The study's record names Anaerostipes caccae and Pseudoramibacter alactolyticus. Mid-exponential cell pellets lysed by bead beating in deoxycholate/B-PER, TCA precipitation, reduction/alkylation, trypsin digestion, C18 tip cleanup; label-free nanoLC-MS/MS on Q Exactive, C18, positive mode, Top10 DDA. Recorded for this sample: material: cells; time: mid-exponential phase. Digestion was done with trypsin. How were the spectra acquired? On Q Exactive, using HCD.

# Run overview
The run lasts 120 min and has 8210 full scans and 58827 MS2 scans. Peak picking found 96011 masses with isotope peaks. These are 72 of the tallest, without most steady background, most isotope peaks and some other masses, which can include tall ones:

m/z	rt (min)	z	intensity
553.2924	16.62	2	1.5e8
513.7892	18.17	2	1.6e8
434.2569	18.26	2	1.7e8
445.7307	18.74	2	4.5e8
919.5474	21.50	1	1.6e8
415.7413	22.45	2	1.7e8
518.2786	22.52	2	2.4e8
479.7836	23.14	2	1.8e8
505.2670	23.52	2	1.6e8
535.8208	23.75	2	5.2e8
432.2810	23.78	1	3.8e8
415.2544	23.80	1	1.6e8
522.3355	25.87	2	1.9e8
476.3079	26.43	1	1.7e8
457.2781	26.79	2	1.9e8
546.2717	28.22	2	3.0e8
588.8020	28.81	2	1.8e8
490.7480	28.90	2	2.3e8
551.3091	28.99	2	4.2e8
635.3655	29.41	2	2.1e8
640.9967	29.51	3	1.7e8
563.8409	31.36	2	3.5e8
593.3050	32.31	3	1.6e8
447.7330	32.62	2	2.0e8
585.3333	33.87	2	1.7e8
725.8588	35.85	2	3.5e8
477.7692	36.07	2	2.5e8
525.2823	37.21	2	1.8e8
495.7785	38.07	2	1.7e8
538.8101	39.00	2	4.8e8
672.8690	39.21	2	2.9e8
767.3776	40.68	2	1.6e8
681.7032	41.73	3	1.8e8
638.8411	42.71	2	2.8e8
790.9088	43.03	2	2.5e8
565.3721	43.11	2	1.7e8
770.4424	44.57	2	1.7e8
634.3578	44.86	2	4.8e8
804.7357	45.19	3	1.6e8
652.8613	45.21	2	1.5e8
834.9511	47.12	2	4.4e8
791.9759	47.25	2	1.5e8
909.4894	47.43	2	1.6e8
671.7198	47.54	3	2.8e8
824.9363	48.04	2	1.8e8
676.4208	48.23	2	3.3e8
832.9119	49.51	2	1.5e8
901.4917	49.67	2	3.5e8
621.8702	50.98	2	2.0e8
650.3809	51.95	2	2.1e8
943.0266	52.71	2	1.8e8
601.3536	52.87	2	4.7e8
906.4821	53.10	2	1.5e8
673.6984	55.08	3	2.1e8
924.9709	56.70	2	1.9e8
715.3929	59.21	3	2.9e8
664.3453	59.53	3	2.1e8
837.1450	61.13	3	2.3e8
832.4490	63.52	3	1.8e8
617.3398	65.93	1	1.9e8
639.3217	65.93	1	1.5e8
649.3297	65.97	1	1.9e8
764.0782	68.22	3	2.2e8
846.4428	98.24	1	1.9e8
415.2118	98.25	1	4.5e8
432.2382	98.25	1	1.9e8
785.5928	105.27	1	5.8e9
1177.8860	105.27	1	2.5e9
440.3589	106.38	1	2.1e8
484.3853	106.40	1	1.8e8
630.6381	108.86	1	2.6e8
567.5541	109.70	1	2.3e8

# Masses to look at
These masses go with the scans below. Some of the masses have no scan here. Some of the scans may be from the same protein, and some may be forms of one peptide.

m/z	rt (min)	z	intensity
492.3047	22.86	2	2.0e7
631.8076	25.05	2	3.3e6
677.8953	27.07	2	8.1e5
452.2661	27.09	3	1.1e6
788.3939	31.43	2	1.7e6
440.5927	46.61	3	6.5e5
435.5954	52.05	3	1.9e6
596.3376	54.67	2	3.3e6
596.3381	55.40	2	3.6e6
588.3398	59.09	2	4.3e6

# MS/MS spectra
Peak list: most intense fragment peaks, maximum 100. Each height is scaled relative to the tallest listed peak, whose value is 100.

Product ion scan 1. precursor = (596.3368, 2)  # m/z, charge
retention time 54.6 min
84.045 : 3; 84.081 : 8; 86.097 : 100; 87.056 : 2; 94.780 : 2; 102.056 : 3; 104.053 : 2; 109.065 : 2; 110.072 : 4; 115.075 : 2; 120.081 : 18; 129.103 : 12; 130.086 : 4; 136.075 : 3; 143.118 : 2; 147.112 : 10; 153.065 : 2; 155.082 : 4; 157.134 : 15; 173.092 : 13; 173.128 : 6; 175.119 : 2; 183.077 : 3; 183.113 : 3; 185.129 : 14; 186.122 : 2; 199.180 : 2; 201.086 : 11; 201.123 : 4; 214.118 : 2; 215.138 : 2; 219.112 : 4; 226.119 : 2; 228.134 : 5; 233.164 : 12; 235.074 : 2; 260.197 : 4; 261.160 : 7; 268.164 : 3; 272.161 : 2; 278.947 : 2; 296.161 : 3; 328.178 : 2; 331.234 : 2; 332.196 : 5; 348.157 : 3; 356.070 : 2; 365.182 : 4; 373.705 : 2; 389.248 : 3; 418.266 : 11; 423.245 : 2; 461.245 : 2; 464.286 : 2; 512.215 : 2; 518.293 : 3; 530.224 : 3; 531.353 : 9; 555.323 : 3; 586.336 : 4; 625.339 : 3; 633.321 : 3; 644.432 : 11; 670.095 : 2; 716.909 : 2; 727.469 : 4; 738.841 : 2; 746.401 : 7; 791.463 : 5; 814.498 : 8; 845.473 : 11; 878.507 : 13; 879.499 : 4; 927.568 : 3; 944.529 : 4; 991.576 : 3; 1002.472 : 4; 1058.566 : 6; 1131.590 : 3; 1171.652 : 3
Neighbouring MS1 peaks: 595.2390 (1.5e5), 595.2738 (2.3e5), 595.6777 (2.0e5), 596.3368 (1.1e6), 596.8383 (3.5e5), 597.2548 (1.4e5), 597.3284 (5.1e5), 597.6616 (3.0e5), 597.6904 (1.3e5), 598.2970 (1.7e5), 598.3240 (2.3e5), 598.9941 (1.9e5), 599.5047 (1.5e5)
Likeliest peptide: EALSM[+15.9949]LLSALK, almost certain, 99%
Protein: YqeY-like protein (ANACAC_02740, B0MGM2, Anaerostipes caccae)
Peaks accounted for:
84.05 → immonium E-H2O
84.08 → immonium K-NH3
86.10 → immonium L/I
102.06 → a_1
104.05 → immonium M
129.10 → y_1-H2O
130.09 → y_1-NH3
147.11 → y_1
157.13 → internal AL-CO
173.09 → a_2
173.13 → internal LS-CO
183.08 → b_2-H2O
183.11 → internal LS-H2O
185.13 → internal AL
201.09 → b_2
201.12 → internal LS
235.07 → internal SM[+15.9949]
260.20 → y_2
272.16 → internal ALS
296.16 → b_3-H2O
331.23 → y_3
348.16 → internal LSM[+15.9949]
418.27 → y_4
461.25 → internal LSM[+15.9949]L
530.22 → b_5-H2O
531.35 → y_5
644.43 → y_6
727.47 → y_7-CH4SO
791.46 → y_7
814.50 → y_8-CH4SO
878.51 → y_8
991.58 → y_9

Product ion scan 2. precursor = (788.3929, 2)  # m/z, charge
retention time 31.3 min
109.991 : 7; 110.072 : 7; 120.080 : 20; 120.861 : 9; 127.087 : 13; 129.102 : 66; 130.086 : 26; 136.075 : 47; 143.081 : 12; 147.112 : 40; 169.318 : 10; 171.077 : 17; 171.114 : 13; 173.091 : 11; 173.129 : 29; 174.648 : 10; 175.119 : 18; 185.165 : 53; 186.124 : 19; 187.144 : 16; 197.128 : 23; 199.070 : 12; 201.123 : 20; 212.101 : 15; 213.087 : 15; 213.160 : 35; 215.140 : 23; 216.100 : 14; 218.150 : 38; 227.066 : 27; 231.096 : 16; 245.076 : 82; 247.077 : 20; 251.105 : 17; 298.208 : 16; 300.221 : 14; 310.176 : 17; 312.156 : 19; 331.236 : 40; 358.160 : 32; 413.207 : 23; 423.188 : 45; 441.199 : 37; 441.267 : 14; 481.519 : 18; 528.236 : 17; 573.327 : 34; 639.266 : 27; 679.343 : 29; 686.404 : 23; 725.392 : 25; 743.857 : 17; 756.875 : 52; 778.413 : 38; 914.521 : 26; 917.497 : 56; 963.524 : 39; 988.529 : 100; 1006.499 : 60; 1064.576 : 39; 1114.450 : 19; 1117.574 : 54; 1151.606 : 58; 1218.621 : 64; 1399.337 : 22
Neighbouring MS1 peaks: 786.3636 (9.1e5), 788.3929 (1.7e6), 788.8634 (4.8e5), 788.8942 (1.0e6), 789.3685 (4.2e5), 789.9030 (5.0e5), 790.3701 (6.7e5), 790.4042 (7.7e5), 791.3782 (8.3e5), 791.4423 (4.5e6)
Likeliest peptide: EDLTEAEENTIIAK, almost certain, 99%
Protein: YqeY-like protein (ANACAC_02740, B0MGM2, Anaerostipes caccae)
Peaks accounted for:
129.10 → y_1-H2O
130.09 → y_1-NH3
147.11 → y_1
201.12 → y_2-NH3
218.15 → y_2
227.07 → b_2-H2O
245.08 → b_2
331.24 → y_3
358.16 → b_3
441.20 → b_4-H2O
917.50 → y_8
988.53 → y_9
1114.45 → b_10-H2O
1117.57 → y_10
1218.62 → y_11

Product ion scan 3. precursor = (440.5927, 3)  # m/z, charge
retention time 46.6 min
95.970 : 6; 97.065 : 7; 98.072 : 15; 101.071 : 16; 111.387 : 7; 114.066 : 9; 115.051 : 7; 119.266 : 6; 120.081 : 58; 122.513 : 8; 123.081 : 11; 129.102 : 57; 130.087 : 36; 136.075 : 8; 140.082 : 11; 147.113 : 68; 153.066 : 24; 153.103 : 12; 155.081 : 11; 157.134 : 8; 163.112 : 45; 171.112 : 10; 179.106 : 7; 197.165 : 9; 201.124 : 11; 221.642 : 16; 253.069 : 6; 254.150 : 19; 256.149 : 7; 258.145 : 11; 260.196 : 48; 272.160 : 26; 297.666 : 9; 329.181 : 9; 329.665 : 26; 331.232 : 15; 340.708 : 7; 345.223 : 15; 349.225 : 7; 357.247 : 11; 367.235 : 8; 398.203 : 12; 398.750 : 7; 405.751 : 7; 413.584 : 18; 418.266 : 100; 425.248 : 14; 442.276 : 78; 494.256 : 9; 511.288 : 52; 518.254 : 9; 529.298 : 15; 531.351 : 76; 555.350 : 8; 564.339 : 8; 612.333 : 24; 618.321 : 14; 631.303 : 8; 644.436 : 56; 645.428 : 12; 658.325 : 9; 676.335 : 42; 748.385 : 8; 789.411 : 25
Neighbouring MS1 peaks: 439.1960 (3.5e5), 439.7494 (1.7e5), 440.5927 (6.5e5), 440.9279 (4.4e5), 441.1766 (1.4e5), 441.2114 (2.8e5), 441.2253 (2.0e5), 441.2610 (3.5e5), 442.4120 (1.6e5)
Compared with scan 1, this peptide measures about 128.10 Da heavier. The peaks in common include scan 1's y_1, y_2, y_3, y_4, y_5 and y_6. Shifted by that mass: scan 1's b_2 to 329.18 (b_3 here).
Likeliest peptide: KEALSM[+15.9949]LLSALK, almost certain, 99%
Protein: YqeY-like protein (ANACAC_02740, B0MGM2, Anaerostipes caccae)
Peaks accounted for:
129.10 → y_1-H2O
130.09 → y_1-NH3
147.11 → y_1
201.12 → y_4-NH3²⁺
254.15 → internal ALS-H2O
256.15 → b_5-H2O²⁺
258.15 → b_2
260.20 → y_2
272.16 → internal ALS
329.18 → b_3
329.67 → b_6-H2O²⁺
331.23 → y_3
418.27 → y_4
511.29 → b_5-H2O
529.30 → b_5
531.35 → y_5
612.33 → b_6-CH4SO
644.44 → y_6
658.33 → b_6-H2O
676.34 → b_6
789.41 → b_7

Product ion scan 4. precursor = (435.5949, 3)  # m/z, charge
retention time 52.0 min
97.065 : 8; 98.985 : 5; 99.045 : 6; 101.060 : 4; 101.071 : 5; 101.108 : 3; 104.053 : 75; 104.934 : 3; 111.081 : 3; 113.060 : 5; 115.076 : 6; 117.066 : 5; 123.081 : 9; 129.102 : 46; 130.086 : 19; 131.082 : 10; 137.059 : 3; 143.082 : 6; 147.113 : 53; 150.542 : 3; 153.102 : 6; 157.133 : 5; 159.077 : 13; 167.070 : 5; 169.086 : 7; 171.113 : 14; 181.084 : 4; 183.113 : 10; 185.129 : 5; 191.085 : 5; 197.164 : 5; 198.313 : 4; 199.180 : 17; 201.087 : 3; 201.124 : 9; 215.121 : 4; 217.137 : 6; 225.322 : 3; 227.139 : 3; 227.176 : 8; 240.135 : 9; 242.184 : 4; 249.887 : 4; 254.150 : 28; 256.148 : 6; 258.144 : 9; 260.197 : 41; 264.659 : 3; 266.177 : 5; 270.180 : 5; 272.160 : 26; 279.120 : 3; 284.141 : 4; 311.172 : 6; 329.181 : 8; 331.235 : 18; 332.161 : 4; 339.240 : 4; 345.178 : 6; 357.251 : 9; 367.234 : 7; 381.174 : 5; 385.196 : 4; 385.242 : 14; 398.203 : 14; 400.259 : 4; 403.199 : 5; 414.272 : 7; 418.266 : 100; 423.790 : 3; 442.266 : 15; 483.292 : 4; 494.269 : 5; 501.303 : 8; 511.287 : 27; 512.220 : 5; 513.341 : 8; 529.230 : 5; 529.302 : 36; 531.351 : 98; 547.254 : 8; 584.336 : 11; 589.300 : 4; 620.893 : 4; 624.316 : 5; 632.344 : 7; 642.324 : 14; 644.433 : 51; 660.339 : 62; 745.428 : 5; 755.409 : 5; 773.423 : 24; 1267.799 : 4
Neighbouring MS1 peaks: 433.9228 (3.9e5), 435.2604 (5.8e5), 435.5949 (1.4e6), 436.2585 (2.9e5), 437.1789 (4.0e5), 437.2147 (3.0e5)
Likeliest peptide: KEALSMLLSALK with an M+1 precursor, almost certain, 99%
Protein: YqeY-like protein (ANACAC_02740, B0MGM2, Anaerostipes caccae)
Peaks accounted for:
101.11 → a_1
104.05 → immonium M
129.10 → y_1-H2O
130.09 → y_1-NH3
131.08 → internal SA-CO
147.11 → y_1
157.13 → internal AL-CO
159.08 → internal SA
185.13 → internal AL
199.18 → internal LL-CO
201.09 → internal EA
201.12 → y_4-NH3²⁺
227.18 → internal LL
240.14 → b_2-H2O
242.18 → y_2-H2O
254.15 → internal ALS-H2O
256.15 → b_5-H2O²⁺
258.14 → b_2
260.20 → y_2
266.18 → y_5²⁺
272.16 → internal ALS
311.17 → b_3-H2O
329.18 → b_3
331.24 → y_3
332.16 → internal LSM
385.24 → internal LLSA
400.26 → y_4-H2O
403.20 → internal ALSM
414.27 → a_4
418.27 → y_4
442.27 → b_4
501.30 → a_5
511.29 → b_5-H2O
513.34 → y_5-H2O
529.30 → b_5
531.35 → y_5
632.34 → a_6
642.32 → b_6-H2O
644.43 → y_6
660.34 → b_6
745.43 → a_7
755.41 → b_7-H2O
773.42 → b_7

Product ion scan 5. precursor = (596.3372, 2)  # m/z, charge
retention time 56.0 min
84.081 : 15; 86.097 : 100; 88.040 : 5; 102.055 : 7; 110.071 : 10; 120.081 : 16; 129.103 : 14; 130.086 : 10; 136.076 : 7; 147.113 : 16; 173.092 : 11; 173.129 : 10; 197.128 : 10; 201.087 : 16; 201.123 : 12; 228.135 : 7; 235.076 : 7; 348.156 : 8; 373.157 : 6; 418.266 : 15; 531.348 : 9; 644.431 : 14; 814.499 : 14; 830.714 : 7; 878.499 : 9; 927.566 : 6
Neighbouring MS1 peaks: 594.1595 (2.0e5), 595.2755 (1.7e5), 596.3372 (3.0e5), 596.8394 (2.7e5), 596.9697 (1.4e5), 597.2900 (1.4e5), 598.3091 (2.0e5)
Same precursor as scan 1. The peaks in common include that scan's b_2, y_1, y_4, y_5, y_6 and y_8.
Likeliest peptide: EALSM[+15.9949]LLSALK, almost certain, 99%
Protein: YqeY-like protein (ANACAC_02740, B0MGM2, Anaerostipes caccae)
Peaks accounted for:
84.08 → immonium K-NH3
86.10 → immonium L/I
102.06 → a_1
129.10 → y_1-H2O
130.09 → y_1-NH3
147.11 → y_1
173.09 → a_2
173.13 → internal LS-CO
201.09 → b_2
201.12 → internal LS
235.08 → internal SM[+15.9949]
348.16 → internal LSM[+15.9949]
418.27 → y_4
531.35 → y_5
644.43 → y_6
814.50 → y_8-CH4SO
878.50 → y_8

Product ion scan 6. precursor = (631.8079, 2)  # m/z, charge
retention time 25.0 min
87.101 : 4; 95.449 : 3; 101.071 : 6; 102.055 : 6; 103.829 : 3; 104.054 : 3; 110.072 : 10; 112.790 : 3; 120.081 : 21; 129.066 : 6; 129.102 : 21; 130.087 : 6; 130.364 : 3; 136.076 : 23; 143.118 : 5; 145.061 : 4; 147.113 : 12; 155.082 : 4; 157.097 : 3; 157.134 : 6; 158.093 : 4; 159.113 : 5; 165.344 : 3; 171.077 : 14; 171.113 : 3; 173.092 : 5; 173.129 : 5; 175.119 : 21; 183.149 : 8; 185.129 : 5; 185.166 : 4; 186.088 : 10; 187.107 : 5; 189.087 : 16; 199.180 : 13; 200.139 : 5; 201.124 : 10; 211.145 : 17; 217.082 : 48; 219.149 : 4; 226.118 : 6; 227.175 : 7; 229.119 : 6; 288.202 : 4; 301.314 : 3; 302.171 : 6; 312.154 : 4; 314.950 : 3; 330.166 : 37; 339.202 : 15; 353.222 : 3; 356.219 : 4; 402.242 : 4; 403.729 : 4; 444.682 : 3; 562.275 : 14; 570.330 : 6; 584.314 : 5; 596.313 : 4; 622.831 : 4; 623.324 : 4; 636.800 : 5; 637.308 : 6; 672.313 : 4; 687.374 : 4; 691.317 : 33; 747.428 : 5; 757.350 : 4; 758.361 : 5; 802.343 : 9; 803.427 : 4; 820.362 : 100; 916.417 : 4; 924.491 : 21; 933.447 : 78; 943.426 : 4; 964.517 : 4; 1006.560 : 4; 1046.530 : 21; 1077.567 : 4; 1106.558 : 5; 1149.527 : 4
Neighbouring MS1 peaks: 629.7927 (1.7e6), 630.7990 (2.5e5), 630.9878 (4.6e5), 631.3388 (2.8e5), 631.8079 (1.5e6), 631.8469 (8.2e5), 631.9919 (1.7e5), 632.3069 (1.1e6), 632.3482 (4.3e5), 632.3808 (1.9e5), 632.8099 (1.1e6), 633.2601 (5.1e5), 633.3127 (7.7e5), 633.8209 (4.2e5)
Likeliest peptide: TDIIEEC[+57.0215]NIR, almost certain, 99%
Protein: YqeY-like protein (ANACAC_02740, B0MGM2, Anaerostipes caccae)
Peaks accounted for:
102.06 → immonium E
158.09 → y_1-NH3
175.12 → y_1
189.09 → a_2
199.18 → internal II-CO
201.12 → internal DI-CO
217.08 → b_2
227.18 → internal II
229.12 → internal DI
288.20 → y_2
302.17 → a_3
312.15 → b_3-H2O
330.17 → b_3
356.22 → internal IIE
402.24 → y_3
562.28 → y_4
691.32 → y_5
802.34 → y_6-H2O
820.36 → y_6
916.42 → y_7-NH3
933.45 → y_7
1046.53 → y_8

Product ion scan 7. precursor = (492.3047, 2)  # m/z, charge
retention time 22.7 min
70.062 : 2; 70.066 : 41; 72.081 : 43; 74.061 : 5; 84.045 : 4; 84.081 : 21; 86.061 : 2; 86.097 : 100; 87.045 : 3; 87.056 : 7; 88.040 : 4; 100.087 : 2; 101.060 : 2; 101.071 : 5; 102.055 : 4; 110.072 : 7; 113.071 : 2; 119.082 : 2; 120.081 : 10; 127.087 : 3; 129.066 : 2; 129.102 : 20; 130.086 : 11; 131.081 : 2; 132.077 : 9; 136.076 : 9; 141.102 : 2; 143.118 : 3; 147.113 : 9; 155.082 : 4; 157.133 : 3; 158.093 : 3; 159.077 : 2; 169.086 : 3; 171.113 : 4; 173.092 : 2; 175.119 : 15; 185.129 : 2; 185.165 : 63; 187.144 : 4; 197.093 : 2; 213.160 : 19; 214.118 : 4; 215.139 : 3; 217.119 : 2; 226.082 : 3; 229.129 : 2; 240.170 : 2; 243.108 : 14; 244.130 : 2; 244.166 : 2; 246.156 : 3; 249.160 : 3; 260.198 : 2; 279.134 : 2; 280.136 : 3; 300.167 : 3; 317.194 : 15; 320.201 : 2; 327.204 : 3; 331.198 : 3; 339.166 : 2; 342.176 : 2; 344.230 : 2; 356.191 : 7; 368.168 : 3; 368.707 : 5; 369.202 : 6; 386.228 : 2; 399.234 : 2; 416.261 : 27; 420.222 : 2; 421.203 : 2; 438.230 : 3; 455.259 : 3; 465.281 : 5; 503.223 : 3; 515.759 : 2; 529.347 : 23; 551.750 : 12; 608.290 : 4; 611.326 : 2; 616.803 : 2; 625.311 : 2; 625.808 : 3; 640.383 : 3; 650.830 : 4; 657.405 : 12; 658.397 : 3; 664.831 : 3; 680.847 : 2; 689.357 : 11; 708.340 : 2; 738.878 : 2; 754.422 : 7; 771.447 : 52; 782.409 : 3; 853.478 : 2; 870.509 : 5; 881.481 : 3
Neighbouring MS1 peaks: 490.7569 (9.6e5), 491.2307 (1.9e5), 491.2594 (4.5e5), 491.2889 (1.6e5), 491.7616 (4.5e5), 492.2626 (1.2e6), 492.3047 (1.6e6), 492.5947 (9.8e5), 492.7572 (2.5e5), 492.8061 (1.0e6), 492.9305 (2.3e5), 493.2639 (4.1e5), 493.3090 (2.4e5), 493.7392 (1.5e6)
Likeliest peptide: LVNQLVAAR, almost certain, 99%
Protein: YqeY-like protein (ANACAC_02740, B0MGM2, Anaerostipes caccae)
Peaks accounted for:
72.08 → immonium V
84.05 → immonium Q-NH3
86.10 → immonium L/I
87.06 → immonium N
101.07 → immonium Q
143.12 → internal VA-CO
158.09 → y_1-NH3
171.11 → internal VA
175.12 → y_1
185.17 → a_2
213.16 → b_2
214.12 → internal VN
229.13 → y_2-NH3
243.11 → internal NQ
246.16 → y_2
300.17 → y_3-NH3
317.19 → y_3
327.20 → b_3
342.18 → internal VNQ
356.19 → internal NQL
386.23 → y_7²⁺
399.23 → y_4-NH3
416.26 → y_4
455.26 → b_4
529.35 → y_5
640.38 → y_6-NH3
657.41 → y_6
754.42 → y_7-NH3
771.45 → y_7
870.51 → y_8

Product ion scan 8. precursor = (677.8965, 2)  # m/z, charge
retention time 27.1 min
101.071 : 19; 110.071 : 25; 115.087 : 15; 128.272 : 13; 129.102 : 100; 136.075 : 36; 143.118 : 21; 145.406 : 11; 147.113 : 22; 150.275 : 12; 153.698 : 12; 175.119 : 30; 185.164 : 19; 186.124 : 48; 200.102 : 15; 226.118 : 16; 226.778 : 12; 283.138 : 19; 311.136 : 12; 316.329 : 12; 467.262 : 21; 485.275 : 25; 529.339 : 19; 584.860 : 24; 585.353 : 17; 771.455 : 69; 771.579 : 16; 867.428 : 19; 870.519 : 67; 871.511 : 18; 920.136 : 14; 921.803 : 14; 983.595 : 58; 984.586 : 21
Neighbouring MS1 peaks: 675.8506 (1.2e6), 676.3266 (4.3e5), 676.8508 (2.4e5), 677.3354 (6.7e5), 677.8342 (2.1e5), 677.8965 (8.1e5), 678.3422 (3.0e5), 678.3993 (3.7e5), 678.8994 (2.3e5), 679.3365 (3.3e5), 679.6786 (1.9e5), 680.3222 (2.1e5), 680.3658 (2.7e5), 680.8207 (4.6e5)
Relative to scan 7, the neutral mass is about 371.18 Da heavier. The peaks in common include scan 7's y_1, y_5, y_7 and y_8.
Likeliest peptide: ADGKLVNQLVAAR, highly likely, 95%
Protein: YqeY-like protein (ANACAC_02740, B0MGM2, Anaerostipes caccae)
Peaks accounted for:
101.07 → immonium Q
175.12 → y_1
467.26 → b_5-H2O
485.28 → b_5
529.34 → y_5
584.86 → y_11²⁺
771.46 → y_7
870.52 → y_8
983.60 → y_9

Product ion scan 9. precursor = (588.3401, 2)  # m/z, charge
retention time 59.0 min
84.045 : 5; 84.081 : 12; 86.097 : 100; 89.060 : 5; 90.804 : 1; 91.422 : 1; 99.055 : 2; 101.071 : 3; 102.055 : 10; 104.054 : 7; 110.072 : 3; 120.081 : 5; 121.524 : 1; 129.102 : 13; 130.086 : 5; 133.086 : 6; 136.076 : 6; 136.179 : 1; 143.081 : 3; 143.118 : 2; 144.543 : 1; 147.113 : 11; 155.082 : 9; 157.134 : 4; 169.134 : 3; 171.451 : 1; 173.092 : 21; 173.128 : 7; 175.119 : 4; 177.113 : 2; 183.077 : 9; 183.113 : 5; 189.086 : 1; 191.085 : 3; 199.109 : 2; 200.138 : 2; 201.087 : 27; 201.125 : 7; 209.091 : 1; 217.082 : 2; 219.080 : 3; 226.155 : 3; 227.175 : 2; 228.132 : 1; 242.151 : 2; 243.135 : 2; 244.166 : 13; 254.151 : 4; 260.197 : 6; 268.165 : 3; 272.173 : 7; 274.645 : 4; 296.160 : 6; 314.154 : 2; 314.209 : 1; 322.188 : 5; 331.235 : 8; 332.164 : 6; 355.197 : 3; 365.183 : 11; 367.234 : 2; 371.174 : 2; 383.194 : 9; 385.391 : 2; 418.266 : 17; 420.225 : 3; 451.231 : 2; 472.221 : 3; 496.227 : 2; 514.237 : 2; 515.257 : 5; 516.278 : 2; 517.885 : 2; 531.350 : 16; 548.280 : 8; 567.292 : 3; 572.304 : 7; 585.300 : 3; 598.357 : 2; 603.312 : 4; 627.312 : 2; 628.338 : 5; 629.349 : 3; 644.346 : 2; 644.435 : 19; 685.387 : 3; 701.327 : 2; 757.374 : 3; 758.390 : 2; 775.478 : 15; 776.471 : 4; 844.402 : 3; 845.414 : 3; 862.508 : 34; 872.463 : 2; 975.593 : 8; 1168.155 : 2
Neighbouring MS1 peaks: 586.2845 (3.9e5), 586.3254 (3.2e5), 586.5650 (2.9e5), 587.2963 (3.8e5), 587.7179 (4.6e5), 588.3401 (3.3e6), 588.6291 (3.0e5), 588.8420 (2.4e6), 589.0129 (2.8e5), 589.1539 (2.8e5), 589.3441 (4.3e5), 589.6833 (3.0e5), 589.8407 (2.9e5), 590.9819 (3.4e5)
Relative to scan 1, the neutral mass is about 15.99 Da lighter. Recurring here: scan 1's b_2, y_1, y_2, y_3, y_4, y_5 and y_6. Shifted by that mass: that scan's y_7 to 775.48, y_8 to 862.51, y_9 to 975.59.
Likeliest peptide: EALSMLLSALK, almost certain, 99%
Protein: YqeY-like protein (ANACAC_02740, B0MGM2, Anaerostipes caccae)
Peaks accounted for:
84.05 → immonium E-H2O
84.08 → immonium K-NH3
86.10 → immonium L/I
102.06 → a_1
104.05 → immonium M
129.10 → y_1-H2O
130.09 → y_1-NH3
147.11 → y_1
173.09 → a_2
173.13 → internal LS-CO
183.08 → b_2-H2O
183.11 → internal LS-H2O
191.09 → internal SM-CO
201.09 → b_2
201.13 → internal LS
219.08 → internal SM
227.18 → internal LL
260.20 → y_2
296.16 → b_3-H2O
314.15 → internal LSM-H2O
314.21 → y_3-NH3
331.24 → y_3
332.16 → internal LSM
383.19 → b_4-H2O
418.27 → y_4
514.24 → b_5-H2O
531.35 → y_5
627.31 → b_6-H2O
644.44 → y_6
775.48 → y_7
862.51 → y_8
975.59 → y_9

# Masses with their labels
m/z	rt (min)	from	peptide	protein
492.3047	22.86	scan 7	LVNQLVAAR	YqeY-like protein (B0MGM2)
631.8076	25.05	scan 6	TDIIEEC[+57.0215]NIR	YqeY-like protein (B0MGM2)
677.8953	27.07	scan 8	ADGKLVNQLVAAR	YqeY-like protein (B0MGM2)
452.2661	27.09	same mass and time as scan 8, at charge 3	ADGKLVNQLVAAR	YqeY-like protein (B0MGM2)
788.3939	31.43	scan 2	EDLTEAEENTIIAK	YqeY-like protein (B0MGM2)
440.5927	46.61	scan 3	KEALSM[+15.9949]LLSALK	YqeY-like protein (B0MGM2)
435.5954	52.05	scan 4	KEALSMLLSALK with an M+1 precursor	YqeY-like protein (B0MGM2)
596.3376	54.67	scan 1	EALSM[+15.9949]LLSALK	YqeY-like protein (B0MGM2)
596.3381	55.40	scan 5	EALSM[+15.9949]LLSALK	YqeY-like protein (B0MGM2)
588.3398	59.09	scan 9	EALSMLLSALK	YqeY-like protein (B0MGM2)

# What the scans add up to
- Scans 1, 2, 3, 4, 5, 6, 7, 8 and 9: 6 peptides of YqeY-like protein (ANACAC_02740, B0MGM2, Anaerostipes caccae). These scans cover residues 41-52, 60-73, 90-99 and 152-164 of its 166 residues.